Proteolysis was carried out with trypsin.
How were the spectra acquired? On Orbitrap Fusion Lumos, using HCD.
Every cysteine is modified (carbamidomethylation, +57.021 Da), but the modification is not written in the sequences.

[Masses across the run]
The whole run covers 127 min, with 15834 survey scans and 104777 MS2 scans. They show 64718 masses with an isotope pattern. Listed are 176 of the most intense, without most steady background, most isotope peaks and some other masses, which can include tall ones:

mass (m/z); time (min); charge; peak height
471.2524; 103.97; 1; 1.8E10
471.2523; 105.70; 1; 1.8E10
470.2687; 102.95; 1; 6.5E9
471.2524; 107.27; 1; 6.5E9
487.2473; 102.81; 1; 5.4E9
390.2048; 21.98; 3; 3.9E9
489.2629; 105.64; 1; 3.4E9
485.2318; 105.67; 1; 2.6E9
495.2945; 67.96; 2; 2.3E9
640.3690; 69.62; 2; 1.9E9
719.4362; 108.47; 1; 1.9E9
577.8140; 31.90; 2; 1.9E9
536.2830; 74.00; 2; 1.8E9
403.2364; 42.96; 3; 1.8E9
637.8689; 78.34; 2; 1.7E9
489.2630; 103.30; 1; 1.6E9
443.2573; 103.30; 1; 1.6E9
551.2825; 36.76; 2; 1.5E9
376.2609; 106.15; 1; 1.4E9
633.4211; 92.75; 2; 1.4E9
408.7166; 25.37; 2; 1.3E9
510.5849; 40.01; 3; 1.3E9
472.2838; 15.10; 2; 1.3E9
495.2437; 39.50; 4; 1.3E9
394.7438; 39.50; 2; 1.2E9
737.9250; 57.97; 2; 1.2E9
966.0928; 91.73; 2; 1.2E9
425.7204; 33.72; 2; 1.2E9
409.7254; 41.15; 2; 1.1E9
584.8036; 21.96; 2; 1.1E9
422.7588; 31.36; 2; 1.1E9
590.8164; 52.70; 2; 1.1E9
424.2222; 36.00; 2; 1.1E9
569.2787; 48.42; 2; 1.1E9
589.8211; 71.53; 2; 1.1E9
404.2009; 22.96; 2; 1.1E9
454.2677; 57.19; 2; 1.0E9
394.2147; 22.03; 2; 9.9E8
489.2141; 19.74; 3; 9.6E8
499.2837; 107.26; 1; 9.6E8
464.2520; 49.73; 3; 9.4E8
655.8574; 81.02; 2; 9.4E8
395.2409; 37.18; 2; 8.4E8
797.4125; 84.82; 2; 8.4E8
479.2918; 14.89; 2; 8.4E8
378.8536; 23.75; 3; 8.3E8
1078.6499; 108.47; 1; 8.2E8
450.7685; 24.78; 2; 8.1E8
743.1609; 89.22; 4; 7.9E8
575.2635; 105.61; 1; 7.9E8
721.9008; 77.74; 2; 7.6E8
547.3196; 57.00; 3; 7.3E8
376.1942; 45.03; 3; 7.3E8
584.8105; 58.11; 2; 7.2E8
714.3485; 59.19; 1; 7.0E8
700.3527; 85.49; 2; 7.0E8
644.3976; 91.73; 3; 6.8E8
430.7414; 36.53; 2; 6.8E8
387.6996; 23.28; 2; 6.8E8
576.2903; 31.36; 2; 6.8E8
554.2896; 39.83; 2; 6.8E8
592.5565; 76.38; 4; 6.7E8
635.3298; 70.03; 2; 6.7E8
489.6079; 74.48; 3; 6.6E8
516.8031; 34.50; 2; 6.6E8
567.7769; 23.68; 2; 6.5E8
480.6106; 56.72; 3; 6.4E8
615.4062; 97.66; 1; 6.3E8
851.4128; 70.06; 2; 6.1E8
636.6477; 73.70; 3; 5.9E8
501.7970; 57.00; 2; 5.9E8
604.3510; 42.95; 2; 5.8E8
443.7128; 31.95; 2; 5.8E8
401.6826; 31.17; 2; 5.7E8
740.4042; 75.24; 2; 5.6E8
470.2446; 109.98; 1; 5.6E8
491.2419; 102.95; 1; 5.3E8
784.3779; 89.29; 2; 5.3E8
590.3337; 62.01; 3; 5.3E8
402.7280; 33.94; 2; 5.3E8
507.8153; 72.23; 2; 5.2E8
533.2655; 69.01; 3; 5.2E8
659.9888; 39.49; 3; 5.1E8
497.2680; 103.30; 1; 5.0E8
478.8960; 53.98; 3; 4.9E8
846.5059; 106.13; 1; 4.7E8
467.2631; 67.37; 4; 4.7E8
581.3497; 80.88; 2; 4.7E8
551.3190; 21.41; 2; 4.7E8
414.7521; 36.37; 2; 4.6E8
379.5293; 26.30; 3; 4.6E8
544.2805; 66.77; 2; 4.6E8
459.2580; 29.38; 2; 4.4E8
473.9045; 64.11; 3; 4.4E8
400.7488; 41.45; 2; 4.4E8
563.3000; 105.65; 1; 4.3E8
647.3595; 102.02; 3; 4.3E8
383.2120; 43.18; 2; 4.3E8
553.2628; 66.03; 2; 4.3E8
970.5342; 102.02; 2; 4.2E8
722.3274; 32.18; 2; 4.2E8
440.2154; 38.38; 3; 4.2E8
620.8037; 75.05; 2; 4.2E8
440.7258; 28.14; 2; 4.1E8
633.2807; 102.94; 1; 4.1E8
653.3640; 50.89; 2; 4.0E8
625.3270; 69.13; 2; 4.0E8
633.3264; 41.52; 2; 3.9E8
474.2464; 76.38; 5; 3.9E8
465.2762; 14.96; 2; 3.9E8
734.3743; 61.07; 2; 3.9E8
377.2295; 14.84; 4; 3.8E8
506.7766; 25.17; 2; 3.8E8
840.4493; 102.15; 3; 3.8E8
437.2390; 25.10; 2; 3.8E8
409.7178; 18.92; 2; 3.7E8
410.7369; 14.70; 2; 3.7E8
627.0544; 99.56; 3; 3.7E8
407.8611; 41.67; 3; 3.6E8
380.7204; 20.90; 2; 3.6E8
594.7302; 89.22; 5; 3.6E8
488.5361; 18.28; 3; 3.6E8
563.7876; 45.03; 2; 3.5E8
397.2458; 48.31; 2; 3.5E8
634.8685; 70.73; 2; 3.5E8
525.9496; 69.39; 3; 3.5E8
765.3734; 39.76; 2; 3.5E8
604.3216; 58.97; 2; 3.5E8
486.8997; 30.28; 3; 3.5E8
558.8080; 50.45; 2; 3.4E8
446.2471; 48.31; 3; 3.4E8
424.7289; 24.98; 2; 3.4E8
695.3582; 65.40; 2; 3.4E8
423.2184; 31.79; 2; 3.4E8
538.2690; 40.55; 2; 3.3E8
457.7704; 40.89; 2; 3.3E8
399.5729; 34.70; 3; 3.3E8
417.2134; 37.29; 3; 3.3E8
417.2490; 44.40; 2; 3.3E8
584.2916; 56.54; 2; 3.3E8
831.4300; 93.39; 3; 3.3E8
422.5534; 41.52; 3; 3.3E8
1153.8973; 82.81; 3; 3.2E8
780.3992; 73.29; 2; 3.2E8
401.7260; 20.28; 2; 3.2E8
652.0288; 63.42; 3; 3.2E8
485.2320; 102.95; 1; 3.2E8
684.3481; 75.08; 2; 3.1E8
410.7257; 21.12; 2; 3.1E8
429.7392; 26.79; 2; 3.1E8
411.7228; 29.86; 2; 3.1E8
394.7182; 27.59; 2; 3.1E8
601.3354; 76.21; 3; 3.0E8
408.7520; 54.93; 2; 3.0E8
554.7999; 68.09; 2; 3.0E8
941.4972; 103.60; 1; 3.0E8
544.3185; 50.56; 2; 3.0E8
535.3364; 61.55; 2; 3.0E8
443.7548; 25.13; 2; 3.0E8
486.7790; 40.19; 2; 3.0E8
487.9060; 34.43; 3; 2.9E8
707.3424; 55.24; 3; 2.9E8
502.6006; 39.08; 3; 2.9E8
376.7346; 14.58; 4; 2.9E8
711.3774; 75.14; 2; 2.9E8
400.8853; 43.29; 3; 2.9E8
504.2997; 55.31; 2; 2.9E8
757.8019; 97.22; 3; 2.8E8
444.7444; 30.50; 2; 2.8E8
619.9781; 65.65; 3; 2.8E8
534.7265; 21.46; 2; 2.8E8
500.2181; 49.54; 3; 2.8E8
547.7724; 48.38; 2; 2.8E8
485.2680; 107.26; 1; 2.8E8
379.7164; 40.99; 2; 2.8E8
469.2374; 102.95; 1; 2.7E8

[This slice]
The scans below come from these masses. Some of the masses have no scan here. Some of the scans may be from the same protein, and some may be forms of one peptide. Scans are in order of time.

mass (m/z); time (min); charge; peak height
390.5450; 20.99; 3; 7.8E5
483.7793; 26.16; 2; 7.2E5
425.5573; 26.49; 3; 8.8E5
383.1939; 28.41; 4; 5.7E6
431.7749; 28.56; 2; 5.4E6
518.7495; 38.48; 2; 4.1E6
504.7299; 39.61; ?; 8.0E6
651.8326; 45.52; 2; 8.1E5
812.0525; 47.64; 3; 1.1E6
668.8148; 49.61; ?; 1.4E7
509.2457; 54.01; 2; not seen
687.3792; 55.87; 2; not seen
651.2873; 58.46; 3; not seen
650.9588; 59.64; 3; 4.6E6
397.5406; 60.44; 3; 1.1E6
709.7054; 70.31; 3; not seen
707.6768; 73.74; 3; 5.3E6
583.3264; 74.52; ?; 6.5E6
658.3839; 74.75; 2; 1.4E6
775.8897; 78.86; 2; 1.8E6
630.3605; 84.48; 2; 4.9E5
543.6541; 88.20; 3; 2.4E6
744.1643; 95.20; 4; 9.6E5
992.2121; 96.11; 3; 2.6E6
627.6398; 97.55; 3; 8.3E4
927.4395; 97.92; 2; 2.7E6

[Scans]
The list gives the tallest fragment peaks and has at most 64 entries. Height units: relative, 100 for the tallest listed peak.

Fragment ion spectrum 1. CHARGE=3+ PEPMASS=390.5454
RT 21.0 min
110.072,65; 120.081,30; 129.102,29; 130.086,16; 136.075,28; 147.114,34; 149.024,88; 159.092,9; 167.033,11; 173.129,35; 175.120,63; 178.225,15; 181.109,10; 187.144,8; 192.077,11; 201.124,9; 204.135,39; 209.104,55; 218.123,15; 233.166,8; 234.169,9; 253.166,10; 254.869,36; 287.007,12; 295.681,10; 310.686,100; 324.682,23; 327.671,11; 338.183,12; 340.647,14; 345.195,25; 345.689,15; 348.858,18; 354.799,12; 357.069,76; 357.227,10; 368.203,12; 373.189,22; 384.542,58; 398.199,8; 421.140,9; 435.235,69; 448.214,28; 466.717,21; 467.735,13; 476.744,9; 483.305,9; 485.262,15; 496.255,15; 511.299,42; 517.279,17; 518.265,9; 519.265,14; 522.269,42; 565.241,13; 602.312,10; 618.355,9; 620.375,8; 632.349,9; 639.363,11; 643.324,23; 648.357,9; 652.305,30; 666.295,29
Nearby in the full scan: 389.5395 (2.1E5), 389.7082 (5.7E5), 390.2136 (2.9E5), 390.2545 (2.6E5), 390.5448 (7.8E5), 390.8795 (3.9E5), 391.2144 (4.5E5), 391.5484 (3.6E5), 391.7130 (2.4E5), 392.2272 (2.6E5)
What each peak is:
  110.072 imm H
  136.075 imm Y
  173.129 a2
  175.120 y1
  201.124 b2
  218.123 y3^2+
  324.682 b6^2+
  338.183 y2
  357.227 b3
  368.203 b7^2+
  384.542 p-H2O^3+
  398.199 y7-H2O^2+
  435.235 y3
  476.744 y8-NH3^2+
  483.305 a5
  485.262 y8^2+
  511.299 b5
  522.269 y4
  648.357 b6
ID: SIRPGHSPYR
Est. probability: 99%

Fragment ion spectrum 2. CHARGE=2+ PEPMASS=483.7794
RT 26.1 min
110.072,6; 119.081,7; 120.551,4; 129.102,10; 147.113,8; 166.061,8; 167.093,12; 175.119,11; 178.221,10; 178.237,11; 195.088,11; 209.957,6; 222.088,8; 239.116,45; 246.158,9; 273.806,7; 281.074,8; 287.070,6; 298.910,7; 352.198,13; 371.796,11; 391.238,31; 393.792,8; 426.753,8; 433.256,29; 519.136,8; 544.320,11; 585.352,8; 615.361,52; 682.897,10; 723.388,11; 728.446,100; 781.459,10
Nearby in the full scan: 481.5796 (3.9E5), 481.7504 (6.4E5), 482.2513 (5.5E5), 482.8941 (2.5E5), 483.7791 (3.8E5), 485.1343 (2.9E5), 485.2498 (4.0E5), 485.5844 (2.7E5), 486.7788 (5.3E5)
What each peak is:
  110.072 imm H
  175.119 y1
  239.116 b2
  352.198 b3
  433.256 y7^2+
  544.320 y4
  615.361 y5
  728.446 y6
ID: THLAQQLR
Est. probability: 99%

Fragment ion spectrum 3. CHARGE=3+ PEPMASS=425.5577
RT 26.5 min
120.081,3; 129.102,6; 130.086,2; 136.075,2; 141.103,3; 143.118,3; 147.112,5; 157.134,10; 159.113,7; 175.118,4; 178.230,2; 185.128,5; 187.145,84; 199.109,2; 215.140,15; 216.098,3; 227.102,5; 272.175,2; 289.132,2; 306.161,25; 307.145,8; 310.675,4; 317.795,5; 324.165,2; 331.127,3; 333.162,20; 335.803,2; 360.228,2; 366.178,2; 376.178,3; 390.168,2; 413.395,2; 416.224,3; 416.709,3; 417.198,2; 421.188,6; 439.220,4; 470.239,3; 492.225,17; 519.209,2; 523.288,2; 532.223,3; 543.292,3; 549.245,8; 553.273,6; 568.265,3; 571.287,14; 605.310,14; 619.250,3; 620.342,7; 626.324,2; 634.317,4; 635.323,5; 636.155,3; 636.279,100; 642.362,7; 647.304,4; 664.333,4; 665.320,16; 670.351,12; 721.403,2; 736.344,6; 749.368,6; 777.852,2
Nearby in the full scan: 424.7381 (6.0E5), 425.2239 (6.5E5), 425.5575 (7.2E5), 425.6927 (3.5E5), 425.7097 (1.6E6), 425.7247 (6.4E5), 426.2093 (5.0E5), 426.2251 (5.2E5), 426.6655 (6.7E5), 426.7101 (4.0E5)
What each peak is:
  129.102 y1-H2O
  130.086 y1-NH3
  147.112 y1
  289.132 y2-H2O
  307.145 y2
  324.165 b3-NH3
  470.239 b4
  492.225 y4
  543.292 a5
  553.273 b5-H2O
  571.287 b5
  605.310 y5
  642.362 a6
  670.351 b6
ID: RPSETVIGQCK
Est. probability: 99%

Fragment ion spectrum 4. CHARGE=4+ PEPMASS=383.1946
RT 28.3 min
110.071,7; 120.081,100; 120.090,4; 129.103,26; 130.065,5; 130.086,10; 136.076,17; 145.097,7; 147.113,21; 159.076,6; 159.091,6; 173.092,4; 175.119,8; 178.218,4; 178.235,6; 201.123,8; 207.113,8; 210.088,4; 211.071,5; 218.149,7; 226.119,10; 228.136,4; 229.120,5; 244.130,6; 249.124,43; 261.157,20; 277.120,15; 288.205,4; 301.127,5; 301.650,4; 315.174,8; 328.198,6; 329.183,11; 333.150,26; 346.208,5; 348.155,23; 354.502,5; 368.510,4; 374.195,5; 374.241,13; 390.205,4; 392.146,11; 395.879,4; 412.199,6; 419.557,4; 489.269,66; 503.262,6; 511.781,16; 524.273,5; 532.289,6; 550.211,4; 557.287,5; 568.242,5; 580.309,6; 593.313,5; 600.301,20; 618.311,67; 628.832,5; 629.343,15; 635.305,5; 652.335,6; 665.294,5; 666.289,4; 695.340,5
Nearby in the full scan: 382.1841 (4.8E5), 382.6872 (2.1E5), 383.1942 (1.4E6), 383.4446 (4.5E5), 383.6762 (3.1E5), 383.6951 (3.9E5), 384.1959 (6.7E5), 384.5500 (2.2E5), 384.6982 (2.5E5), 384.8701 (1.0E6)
What each peak is:
  110.071 imm H
  129.103 y1-H2O
  130.086 y1-NH3
  136.076 imm Y
  147.113 y1
  159.091 imm W
  201.123 y2-NH3
  218.149 y2
  315.174 y5^2+
  328.198 y3-H2O
  329.183 y3-NH3
  346.208 y3
  395.879 y9^3+
  412.199 internal QPW
  419.557 y10^3+
  511.781 y8^2+
  532.289 y4
  557.287 internal YHKQ
  593.313 y9^2+
  628.832 y10^2+
  629.343 y5
ID: DGTAYHKQPWQAK
Est. probability: 99%

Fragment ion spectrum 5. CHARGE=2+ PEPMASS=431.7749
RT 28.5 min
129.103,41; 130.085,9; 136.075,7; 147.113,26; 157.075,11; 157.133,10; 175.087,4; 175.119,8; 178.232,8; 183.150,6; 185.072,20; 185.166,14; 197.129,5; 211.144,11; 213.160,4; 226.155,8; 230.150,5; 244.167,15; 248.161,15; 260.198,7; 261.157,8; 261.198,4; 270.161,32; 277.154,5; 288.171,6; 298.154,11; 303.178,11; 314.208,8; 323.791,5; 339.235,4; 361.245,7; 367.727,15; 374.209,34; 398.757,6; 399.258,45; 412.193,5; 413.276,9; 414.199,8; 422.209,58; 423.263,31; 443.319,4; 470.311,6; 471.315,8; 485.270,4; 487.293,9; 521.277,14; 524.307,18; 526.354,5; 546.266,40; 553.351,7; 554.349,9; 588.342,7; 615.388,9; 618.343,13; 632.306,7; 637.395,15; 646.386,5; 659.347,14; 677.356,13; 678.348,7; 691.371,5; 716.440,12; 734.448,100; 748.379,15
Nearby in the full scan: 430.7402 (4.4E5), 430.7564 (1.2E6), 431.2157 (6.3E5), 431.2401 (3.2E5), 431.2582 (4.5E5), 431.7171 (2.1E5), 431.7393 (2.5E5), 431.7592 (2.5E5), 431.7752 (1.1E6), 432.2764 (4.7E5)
What each peak is:
  129.103 y1-H2O
  130.085 y1-NH3
  136.075 imm Y
  147.113 y1
  226.155 b2
  230.150 y2-H2O
  248.161 y2
  339.235 b3
  361.245 y3
  367.727 y6^2+
  374.209 internal PIY
  423.263 p-NH3^2+
  485.270 b4-NH3
  487.293 internal PIYI
  524.307 y4
  588.342 internal PIYIT
  615.388 b5
  637.395 y5
  716.440 b6
  734.448 y6
ID: KPIYITK
Est. probability: 99%

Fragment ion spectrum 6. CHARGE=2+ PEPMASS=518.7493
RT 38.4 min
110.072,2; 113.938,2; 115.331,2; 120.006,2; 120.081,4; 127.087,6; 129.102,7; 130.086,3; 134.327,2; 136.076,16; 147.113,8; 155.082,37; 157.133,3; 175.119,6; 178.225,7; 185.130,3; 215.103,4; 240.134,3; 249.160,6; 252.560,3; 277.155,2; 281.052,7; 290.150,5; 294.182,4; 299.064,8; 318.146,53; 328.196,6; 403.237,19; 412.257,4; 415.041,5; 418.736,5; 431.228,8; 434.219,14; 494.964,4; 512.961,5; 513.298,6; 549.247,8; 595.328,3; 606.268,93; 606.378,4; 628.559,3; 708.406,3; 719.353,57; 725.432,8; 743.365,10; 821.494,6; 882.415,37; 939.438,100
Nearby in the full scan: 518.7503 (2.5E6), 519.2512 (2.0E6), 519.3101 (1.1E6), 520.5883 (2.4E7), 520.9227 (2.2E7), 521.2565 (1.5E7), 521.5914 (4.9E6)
What each peak is:
  127.087 a2
  136.076 imm Y
  155.082 b2
  175.119 y1
  249.160 internal YI-CO
  277.155 internal YI
  290.150 a3
  318.146 b3
  403.237 a4
  431.228 b4
  434.219 y3
  549.247 y4
  606.268 y5
  719.353 y6
  882.415 y7
  939.438 y8
ID: PGYIGDQMR
Est. probability: 99%

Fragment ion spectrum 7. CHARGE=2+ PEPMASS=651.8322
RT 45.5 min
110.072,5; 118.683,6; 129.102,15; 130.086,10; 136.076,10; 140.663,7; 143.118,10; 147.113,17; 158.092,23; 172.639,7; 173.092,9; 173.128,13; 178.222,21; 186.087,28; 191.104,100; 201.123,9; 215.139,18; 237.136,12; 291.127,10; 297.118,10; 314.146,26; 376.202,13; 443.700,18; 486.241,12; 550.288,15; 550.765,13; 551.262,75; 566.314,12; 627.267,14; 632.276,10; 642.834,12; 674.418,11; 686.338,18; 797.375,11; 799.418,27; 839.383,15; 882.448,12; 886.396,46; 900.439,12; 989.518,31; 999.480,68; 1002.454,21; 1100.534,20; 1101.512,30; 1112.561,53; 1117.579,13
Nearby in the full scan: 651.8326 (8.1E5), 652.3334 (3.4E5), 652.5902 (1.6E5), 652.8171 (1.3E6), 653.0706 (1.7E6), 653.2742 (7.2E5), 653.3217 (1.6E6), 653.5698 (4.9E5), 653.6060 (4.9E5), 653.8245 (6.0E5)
What each peak is:
  158.092 a2
  173.092 y2-H2O
  186.087 b2
  191.104 y2
  215.139 internal LT
  297.118 b3-NH3
  314.146 b3
  443.700 b8^2+
  550.288 y10-H2O^2+
  642.834 p-H2O^2+
  674.418 y6
  886.396 b8
  989.518 y9
  999.480 b9
  1112.561 b10
  1117.579 y10
ID: NAQGEEKEILTA
Est. probability: 99%

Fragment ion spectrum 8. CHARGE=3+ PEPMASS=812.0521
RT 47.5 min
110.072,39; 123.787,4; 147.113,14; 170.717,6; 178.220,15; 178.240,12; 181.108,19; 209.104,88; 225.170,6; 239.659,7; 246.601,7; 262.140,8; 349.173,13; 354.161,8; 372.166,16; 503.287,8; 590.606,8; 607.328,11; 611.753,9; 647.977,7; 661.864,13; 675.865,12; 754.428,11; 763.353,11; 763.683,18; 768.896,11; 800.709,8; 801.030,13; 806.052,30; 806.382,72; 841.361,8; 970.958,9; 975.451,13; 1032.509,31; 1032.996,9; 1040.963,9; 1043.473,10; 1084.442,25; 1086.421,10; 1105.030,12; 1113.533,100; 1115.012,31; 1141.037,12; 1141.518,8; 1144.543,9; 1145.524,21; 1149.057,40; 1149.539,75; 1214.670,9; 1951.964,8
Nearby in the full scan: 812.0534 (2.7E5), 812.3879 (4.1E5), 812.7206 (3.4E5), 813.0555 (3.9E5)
What each peak is:
  110.072 imm H
  147.113 y1
  181.108 a2
  209.104 b2
  262.140 y2
  349.173 y3
  354.161 b3-H2O
  372.166 b3
  607.328 b10^2+
  675.865 b11^2+
  754.428 b6
  768.896 b13^2+
  806.052 p-H2O^3+
  806.382 p-NH3^3+
  975.451 y16^2+
  1043.473 b17^2+
  1084.442 y9
  1105.030 y18-NH3^2+
  1113.533 y18^2+
  1149.057 y19^2+
ID: HAYLIRPSQFHGEQCNFSDK
Est. probability: 99%

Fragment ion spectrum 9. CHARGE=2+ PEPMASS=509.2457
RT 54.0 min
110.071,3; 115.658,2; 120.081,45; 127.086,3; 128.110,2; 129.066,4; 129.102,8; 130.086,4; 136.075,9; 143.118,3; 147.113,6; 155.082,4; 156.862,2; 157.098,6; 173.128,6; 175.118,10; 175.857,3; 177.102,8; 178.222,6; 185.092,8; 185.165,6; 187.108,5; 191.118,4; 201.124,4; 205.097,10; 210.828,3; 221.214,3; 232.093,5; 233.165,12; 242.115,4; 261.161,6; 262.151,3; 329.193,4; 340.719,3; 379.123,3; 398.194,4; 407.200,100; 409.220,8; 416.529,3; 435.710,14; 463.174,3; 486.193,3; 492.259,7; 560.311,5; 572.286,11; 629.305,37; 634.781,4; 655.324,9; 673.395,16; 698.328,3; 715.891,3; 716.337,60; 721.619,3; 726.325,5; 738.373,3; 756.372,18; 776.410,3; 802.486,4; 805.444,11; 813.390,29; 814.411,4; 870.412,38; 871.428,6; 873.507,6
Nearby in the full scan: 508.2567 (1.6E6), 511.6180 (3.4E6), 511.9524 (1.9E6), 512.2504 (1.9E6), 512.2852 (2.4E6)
What each peak is:
  120.081 imm F
  127.086 internal GP-CO
  136.075 imm Y
  155.082 internal GP
  157.098 internal PS-CO
  175.118 y1
  177.102 a2
  185.092 internal PS
  205.097 b2
  242.115 internal GPS
  262.151 y2
  398.194 y7-H2O^2+
  407.200 y7^2+
  409.220 y3
  435.710 y8^2+
  572.286 y4
  629.305 y5
  698.328 y6-H2O
  716.337 y6
  813.390 y7
  870.412 y8
ID: FGPSGYFSR
Est. probability: 99%

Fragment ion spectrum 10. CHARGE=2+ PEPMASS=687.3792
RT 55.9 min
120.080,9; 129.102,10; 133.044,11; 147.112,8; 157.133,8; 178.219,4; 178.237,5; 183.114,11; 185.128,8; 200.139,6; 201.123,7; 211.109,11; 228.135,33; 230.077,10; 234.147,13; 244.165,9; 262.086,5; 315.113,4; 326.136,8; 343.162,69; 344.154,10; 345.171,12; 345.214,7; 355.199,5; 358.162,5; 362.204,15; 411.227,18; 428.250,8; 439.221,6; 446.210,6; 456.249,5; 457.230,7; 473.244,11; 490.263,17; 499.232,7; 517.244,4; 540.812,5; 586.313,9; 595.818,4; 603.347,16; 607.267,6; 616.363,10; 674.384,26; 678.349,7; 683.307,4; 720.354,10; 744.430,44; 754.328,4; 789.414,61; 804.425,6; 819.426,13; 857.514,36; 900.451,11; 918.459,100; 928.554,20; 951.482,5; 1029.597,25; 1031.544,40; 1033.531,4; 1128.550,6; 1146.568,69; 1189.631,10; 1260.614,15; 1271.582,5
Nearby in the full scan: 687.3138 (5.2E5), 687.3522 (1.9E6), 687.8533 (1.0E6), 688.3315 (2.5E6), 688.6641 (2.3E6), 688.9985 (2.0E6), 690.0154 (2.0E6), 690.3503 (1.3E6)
What each peak is:
  129.102 y1-H2O
  133.044 imm C(cam)
  147.112 y1
  157.133 a2
  185.128 b2
  244.165 y2
  345.214 y3
  446.210 b4
  499.232 b5-H2O
  517.244 b5
  586.313 y12-H2O^2+
  616.363 y6
  744.430 y8
  857.514 y9
  928.554 y10
  1029.597 y11
  1189.631 y12
ID: ALCTALGATVATPK
Est. probability: 99%

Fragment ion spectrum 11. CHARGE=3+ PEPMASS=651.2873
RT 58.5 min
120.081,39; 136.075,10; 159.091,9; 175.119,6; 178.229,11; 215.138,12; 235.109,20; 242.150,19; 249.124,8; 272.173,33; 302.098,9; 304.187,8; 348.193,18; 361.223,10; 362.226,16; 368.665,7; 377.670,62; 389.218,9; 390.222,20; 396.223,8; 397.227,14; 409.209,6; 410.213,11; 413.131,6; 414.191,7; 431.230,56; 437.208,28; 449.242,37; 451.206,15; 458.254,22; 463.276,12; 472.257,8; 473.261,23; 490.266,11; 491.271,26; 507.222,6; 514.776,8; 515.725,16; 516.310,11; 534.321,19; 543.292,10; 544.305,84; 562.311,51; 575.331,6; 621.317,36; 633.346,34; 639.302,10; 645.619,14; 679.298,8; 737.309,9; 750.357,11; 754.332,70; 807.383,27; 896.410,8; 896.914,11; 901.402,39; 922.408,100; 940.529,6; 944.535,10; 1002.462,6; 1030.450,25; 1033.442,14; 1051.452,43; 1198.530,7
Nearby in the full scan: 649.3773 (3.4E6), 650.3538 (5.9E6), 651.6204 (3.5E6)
What each peak is:
  120.081 imm F
  136.075 imm Y
  159.091 imm W
  175.119 y1
  272.173 y2
  302.098 internal EN[Deamidated]G
  368.665 b6-H2O^2+
  377.670 b6^2+
  414.191 b3
  451.206 b7^2+
  458.254 y3
  515.725 b8^2+
  621.317 y4
  639.302 b5
  737.309 b6-NH3
  750.357 y5
  754.332 b6
  807.383 y6
  896.410 y14^2+
  896.914 y14^2+ iso1
  901.402 b7
  922.408 y7
  1030.450 b8
  1033.442 y8-H2O
  1051.452 y8
  1198.530 y9
ID: CPRPQDFEN[Deamidated]GEYWPR
Est. probability: 99%

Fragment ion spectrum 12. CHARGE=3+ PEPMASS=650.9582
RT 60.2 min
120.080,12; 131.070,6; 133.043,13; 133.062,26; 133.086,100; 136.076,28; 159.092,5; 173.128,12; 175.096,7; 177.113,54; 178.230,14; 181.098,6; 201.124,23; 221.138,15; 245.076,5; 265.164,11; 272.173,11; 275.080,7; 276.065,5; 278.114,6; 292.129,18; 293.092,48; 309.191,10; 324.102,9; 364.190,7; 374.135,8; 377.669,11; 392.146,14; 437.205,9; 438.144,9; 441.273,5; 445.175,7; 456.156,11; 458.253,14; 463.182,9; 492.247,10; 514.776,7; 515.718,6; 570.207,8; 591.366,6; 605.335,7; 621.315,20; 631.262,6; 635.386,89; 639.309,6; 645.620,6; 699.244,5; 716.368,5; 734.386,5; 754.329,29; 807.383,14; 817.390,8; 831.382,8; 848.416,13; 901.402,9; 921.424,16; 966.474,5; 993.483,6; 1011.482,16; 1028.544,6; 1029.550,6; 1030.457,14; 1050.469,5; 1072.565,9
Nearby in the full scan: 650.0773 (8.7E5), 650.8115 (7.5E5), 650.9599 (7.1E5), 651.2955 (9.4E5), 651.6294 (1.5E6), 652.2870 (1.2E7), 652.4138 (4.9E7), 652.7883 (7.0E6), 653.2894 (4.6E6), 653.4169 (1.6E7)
Against scan 11, this peptide measures about 0.99 Da lighter. The peaks in common include that scan's b5, b6, b6^2+, b7, y2, y3, y4 and y6. Shifted by that mass: scan 11's y7 to 921.424, y8 to 1050.469.
What each peak is:
  120.080 imm F
  133.043 a1
  136.076 imm Y
  159.092 imm W
  272.173 y2
  374.135 internal DFE-H2O
  377.669 b6^2+
  392.146 internal DFE
  458.253 y3
  621.315 y4
  639.309 b5
  754.329 b6
  807.383 y6
  901.402 b7
  921.424 y7
  1050.469 y8
ID: CPRPQDFENGEYWPR
Est. probability: 99%

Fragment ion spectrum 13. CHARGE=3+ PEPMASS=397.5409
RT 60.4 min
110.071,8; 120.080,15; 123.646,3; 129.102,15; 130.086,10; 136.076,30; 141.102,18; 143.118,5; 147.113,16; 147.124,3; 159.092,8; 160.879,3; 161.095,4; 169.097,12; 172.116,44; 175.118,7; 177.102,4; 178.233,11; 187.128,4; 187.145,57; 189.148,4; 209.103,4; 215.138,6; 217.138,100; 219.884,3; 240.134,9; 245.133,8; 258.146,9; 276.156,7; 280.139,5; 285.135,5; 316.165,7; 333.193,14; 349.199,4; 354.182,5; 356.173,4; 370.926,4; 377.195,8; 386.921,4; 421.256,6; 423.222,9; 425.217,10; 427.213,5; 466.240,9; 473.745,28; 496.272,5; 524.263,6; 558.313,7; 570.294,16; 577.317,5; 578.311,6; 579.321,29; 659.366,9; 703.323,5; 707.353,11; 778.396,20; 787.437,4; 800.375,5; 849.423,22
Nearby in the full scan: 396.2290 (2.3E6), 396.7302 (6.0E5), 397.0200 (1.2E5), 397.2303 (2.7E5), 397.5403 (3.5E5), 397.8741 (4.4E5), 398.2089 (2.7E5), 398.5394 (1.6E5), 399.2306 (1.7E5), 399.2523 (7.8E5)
What each peak is:
  110.071 imm H
  120.080 imm F
  129.102 y1-H2O
  130.086 y1-NH3
  141.102 internal PA-CO
  147.113 y1
  169.097 internal PA
  209.103 internal AH
  217.138 a2
  240.134 internal PAA
  245.133 b2
  258.146 y2-H2O
  276.156 y2
  280.139 internal AAH
  285.135 internal HF
  316.165 y8^3+
  354.182 y5^2+
  356.173 internal AHF
  377.195 internal PAAH
  423.222 y3
  425.217 y7^2+
  427.213 internal AAHF
  466.240 b5-H2O
  473.745 y8^2+
  524.263 internal PAAHF
  570.294 y4
  707.353 y5
  778.396 y6
  849.423 y7
ID: MIPAAHFFEK
Est. probability: 99%

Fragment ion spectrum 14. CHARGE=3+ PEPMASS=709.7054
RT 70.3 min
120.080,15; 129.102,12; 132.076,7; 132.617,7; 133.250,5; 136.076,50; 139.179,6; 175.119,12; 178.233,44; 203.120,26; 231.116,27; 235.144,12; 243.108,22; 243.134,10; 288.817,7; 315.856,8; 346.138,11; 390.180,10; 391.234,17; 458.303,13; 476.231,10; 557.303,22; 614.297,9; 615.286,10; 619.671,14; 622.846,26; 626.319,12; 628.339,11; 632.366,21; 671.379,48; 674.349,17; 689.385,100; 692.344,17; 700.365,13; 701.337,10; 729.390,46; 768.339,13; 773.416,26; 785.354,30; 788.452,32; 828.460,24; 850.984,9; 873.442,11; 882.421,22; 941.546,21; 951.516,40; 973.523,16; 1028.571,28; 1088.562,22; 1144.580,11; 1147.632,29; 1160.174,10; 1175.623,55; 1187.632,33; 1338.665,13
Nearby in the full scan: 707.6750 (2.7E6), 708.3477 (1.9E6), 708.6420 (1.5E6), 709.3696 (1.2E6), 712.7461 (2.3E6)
What each peak is:
  129.102 y1-H2O
  136.076 imm Y
  243.134 b2
  391.234 internal PPPV
  458.303 y4
  614.297 b5
  622.846 y12^2+
  632.366 y6
  671.379 y13^2+
  689.385 y7
  768.339 b7-NH3
  785.354 b7
  788.452 y8
  882.421 b8
  951.516 y9
  1147.632 y11
  1338.665 b12
ID: LEGWQGNPPPVYVGSSPTLK at M+1
Est. probability: 99%

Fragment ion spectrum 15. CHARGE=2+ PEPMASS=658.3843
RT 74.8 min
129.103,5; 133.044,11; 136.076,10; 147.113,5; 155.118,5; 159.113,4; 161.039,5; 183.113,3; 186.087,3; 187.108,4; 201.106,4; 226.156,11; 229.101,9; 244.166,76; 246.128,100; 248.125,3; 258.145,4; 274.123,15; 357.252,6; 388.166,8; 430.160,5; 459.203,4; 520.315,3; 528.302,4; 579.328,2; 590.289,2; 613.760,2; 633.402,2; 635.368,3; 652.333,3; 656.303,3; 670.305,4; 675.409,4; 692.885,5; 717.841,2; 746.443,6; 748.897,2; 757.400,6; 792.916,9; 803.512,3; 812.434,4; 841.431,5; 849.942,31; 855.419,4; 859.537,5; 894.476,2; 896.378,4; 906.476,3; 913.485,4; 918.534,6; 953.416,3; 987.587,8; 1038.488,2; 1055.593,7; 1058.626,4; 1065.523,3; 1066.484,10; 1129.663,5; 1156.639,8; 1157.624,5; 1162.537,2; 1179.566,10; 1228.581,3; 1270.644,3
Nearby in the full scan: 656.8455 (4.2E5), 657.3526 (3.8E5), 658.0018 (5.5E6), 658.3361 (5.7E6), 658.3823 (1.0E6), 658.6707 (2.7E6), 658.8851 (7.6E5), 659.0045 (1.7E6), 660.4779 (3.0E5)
What each peak is:
  129.103 y1-H2O
  147.113 y1
  159.113 a2
  187.108 b2
  258.145 b3
  675.409 y6
  746.443 y7
  987.587 y10
  1058.626 y11
  1129.663 y12
ID: SVAAGALASLSQLK
Est. probability: 90%

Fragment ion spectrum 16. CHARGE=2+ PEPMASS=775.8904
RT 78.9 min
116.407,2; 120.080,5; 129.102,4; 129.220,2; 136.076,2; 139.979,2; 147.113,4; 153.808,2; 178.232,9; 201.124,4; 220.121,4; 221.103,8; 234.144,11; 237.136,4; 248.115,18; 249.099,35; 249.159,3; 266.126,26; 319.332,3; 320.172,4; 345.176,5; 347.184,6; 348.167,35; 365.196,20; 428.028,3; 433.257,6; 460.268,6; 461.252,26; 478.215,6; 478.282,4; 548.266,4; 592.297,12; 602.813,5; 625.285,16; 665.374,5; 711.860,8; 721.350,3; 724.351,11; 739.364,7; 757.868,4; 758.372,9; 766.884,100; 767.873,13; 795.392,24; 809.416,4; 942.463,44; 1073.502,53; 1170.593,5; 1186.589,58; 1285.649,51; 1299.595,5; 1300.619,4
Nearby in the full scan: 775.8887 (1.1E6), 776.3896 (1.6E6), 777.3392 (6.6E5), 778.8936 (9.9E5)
What each peak is:
  120.080 imm F
  129.102 y1-H2O
  147.113 y1
  234.144 y2
  237.136 internal HV
  248.115 b2-H2O
  249.099 b2-NH3
  266.126 b2
  345.176 y3-H2O
  347.184 b3-H2O
  348.167 b3-NH3
  365.196 b3
  460.268 b4-H2O
  461.252 b4-NH3
  478.215 y4
  478.282 b4
  592.297 b5-NH3
  625.285 y5
  711.860 y12^2+
  724.351 y6
  739.364 b6-NH3
  766.884 p-H2O^2+
  795.392 y7
  809.416 b7-H2O
  942.463 y8
  1073.502 y9
  1170.593 b10-H2O
  1186.589 y10
  1285.649 y11
  1300.619 b11-NH3
ID: QHVLMFAVFDESK
Est. probability: 99%

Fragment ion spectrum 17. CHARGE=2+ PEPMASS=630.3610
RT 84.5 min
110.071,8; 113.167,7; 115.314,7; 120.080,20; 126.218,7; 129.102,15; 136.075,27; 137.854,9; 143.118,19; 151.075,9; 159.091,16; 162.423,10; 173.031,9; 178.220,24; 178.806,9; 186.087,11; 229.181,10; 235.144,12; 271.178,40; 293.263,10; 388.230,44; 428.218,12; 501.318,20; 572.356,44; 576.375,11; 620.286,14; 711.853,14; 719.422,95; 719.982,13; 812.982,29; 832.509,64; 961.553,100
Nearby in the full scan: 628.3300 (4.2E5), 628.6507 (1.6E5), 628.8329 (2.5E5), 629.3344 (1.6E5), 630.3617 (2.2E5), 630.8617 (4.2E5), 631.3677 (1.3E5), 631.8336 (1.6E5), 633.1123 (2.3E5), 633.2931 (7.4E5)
What each peak is:
  120.080 imm F
  186.087 b3
  388.230 y4
  428.218 b5
  501.318 y5
  572.356 y6
  719.422 y7
  832.509 y8
  961.553 y9
ID: AGGIELFAIGVGR
Est. probability: 99%

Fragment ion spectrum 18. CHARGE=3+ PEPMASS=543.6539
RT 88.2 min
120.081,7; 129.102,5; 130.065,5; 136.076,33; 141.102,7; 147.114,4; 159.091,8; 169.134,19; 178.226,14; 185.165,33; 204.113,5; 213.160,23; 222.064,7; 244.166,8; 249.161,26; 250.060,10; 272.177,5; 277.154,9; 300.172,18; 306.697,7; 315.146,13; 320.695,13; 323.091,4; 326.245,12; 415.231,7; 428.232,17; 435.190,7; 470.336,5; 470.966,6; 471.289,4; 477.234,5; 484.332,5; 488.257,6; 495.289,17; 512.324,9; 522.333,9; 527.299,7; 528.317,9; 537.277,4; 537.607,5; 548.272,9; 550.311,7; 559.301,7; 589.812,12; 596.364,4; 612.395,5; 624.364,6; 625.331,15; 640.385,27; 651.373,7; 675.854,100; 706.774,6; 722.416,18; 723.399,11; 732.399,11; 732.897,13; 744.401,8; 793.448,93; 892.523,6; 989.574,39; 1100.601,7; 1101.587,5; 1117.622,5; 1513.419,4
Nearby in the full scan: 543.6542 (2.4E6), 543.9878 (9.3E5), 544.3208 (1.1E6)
What each peak is:
  129.102 y1-H2O
  136.076 imm Y
  147.114 y1
  159.091 imm W
  185.165 a2
  213.160 b2
  249.161 internal YI-CO
  272.177 internal LW-CO
  277.154 internal YI
  300.172 internal LW
  315.146 internal WQ
  326.245 b3
  428.232 internal LWQ
  435.190 internal AAEY
  477.234 internal AEYI
  484.332 a4
  495.289 y9^2+
  512.324 b4
  522.333 y4
  527.299 internal VLWQ
  550.311 y10-H2O^2+
  640.385 b5
  651.373 y5
  722.416 y6
  793.448 y7
  892.523 y8
  989.574 y9
  1100.601 y10-NH3
  1117.622 y10
ID: IVLWQPVAAEYIVK
Est. probability: 99%

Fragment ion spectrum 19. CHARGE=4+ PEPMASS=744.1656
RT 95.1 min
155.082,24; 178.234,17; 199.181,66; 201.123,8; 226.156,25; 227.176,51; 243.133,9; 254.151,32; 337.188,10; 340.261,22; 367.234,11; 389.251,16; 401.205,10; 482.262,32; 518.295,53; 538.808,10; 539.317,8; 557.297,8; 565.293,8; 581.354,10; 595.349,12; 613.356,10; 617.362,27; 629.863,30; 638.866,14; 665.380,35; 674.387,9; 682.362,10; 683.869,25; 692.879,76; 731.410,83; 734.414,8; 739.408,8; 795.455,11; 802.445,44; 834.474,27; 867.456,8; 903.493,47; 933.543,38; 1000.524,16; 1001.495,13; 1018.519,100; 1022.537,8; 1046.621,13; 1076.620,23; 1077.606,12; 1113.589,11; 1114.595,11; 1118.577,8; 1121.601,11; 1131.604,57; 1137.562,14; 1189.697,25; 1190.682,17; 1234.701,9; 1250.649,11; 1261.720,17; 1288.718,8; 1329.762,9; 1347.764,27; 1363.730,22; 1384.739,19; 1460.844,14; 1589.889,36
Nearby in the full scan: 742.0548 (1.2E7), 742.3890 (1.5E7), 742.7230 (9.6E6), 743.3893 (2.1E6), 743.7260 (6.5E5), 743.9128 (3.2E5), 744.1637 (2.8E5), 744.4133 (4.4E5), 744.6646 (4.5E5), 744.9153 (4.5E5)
What each peak is:
  155.082 internal PG
  199.181 a2
  201.123 internal LS
  227.176 b2
  243.133 internal LE
  254.151 internal PGV
  340.261 b3
  367.234 internal PGVL
  389.251 y3
  401.205 internal SALE
  482.262 internal PGVLD
  518.295 y4
  538.808 b10^2+
  557.297 y10-H2O^2+
  595.349 b11^2+
  617.362 y5
  629.863 b12-H2O^2+
  638.866 b12^2+
  665.380 b13-H2O^2+
  674.387 b13^2+
  683.869 y13-H2O^2+
  692.879 y13^2+
  731.410 y6
  795.455 b15^2+
  802.445 y7
  903.493 y8
  1000.524 y9-H2O
  1001.495 y9-NH3
  1018.519 y9
  1076.620 b10
  1077.606 b21-H2O^2+
  1113.589 y10-H2O
  1114.595 y10-H2O iso1
  1131.604 y10
  1189.697 b11
  1329.762 b13-H2O
  1347.764 b13
  1384.739 y13
  1460.844 b14
  1589.889 b15
ID: LLLLDLSHNGLSALEPGVLDTANVETLR
Est. probability: 99%

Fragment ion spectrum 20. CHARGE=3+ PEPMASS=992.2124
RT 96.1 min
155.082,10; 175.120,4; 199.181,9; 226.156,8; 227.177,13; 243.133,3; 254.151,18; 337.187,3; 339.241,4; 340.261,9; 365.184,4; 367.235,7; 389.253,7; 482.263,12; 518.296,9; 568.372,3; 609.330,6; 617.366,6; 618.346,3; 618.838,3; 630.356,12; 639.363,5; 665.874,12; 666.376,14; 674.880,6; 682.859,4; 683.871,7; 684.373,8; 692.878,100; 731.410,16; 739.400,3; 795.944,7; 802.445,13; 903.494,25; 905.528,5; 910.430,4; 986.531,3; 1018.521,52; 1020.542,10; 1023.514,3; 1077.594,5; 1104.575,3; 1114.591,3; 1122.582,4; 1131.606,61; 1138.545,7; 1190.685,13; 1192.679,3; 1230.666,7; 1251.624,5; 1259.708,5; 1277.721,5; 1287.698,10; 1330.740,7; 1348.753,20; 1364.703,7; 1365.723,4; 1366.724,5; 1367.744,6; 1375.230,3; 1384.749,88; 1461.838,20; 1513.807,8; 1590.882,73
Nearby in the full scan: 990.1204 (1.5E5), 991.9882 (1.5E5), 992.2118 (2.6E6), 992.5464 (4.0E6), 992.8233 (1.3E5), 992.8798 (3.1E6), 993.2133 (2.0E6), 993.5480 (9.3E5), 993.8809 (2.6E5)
Against scan 19, this peptide measures about 0.98 Da heavier. Recurring here: scan 19's y5, y6, y7, y8, y9, y10, y13 and y13^2+. Shifted by that mass, divided by the ion's charge: scan 19's b10 to 1077.594, b11 to 1190.685, b12^2+ to 639.363, b13 to 1348.753, b13^2+ to 674.880.
What each peak is:
  155.082 internal PG
  175.120 y1
  199.181 a2
  227.177 b2
  243.133 internal LE
  254.151 internal PGV
  340.261 b3
  367.235 internal PGVL
  389.253 y3
  482.263 internal PGVLD
  518.296 y4
  568.372 b5
  617.366 y5
  630.356 b12-H2O^2+
  639.363 b12^2+
  665.874 b13-H2O^2+
  666.376 b13-H2O^2+ iso1
  674.880 b13^2+
  683.871 y13-H2O^2+
  684.373 y13-H2O^2+ iso1
  692.878 y13^2+
  731.410 y6
  795.944 b15^2+
  802.445 y7
  903.494 y8
  986.531 p-NH3^3+
  1018.521 y9
  1077.594 b10
  1131.606 y10
  1190.685 b11
  1230.666 y11
  1259.708 b12-H2O
  1277.721 b12
  1287.698 y12
  1330.740 b13-H2O
  1348.753 b13
  1365.723 y26-H2O^2+
  1384.749 y13
  1461.838 b14
  1513.807 y14
  1590.882 b15
ID: LLLLDLSHN[Deamidated]GLSALEPGVLDTANVETLR
Est. probability: 90%

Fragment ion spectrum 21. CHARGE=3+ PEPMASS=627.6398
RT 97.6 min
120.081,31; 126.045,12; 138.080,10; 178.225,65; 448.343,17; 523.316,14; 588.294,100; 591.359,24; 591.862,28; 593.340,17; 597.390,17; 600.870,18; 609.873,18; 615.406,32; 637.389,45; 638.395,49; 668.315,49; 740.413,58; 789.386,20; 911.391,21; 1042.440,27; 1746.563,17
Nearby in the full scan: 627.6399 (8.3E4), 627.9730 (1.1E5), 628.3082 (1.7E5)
What each peak is:
  120.081 imm F
  593.340 y5
  740.413 y6
  789.386 y13^2+
  911.391 b8
  1042.440 b9
ID: FGVEQNVDMVFASFIR with a sodium ion in place of a proton (+21.982 Da); the site is not settled
Est. probability: 40%

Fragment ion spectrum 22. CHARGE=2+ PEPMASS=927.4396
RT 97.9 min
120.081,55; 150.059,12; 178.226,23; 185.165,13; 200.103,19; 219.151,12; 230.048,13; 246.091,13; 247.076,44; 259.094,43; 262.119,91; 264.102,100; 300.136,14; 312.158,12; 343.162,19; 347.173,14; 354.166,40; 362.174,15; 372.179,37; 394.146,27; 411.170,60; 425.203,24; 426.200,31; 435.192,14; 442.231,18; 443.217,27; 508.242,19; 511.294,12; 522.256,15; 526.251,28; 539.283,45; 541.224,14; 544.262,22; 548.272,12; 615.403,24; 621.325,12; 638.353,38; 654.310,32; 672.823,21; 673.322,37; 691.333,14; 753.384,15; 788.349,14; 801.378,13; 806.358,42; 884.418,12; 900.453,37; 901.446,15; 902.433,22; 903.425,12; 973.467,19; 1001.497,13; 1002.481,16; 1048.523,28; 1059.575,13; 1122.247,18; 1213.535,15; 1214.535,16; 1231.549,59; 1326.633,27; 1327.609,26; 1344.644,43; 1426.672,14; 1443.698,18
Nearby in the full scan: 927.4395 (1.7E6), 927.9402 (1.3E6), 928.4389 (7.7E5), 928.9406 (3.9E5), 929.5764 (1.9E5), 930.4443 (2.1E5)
What each peak is:
  120.081 imm F
  150.059 y1
  246.091 y2-H2O
  247.076 y2-NH3
  259.094 b2
  262.119 internal FN
  264.102 y2
  312.158 internal DPV
  343.162 internal DNI
  354.166 b3-H2O
  372.179 b3
  394.146 y3-NH3
  411.170 y3
  425.203 b4-H2O
  426.200 internal PVDN
  435.192 internal ATFD
  442.231 internal VDNI
  443.217 b4
  526.251 b5-H2O
  539.283 internal PVDNI
  544.262 b5
  638.353 internal PVDNIV
  673.322 b6-H2O
  691.333 b6
  788.349 b7-H2O
  806.358 b7
  903.425 b8
  1002.481 b9
  1048.523 y9
  1213.535 b11-H2O
  1214.535 b11-NH3
  1231.549 b11
  1326.633 b12-H2O
  1327.609 b12-NH3
  1344.644 b12
  1426.672 b13-NH3
  1443.698 b13
ID: EELATFDPVDNIVFNM
Est. probability: 99%

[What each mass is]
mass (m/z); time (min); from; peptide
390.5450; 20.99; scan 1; SIRPGHSPYR
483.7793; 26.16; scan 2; THLAQQLR
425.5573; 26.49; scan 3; RPSETVIGQCK
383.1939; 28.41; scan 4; DGTAYHKQPWQAK
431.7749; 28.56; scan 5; KPIYITK
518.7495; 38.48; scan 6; PGYIGDQMR
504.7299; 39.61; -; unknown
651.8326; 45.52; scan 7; NAQGEEKEILTA
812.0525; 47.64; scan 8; HAYLIRPSQFHGEQCNFSDK
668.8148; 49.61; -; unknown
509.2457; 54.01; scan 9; FGPSGYFSR
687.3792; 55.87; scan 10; ALCTALGATVATPK
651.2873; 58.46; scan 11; CPRPQDFEN[Deamidated]GEYWPR
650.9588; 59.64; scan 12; CPRPQDFENGEYWPR
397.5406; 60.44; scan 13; MIPAAHFFEK
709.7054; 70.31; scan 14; LEGWQGNPPPVYVGSSPTLK at M+1
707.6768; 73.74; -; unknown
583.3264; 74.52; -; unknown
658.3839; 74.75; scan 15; SVAAGALASLSQLK
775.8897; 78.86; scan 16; QHVLMFAVFDESK
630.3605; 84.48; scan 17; AGGIELFAIGVGR
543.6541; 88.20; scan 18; IVLWQPVAAEYIVK
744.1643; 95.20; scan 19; LLLLDLSHNGLSALEPGVLDTANVETLR
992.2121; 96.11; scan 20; LLLLDLSHN[Deamidated]GLSALEPGVLDTANVETLR
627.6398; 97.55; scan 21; FGVEQNVDMVFASFIR plus a sodium ion in place of a proton (+21.982 Da), site not determined (only a guess)
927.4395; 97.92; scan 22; EELATFDPVDNIVFNM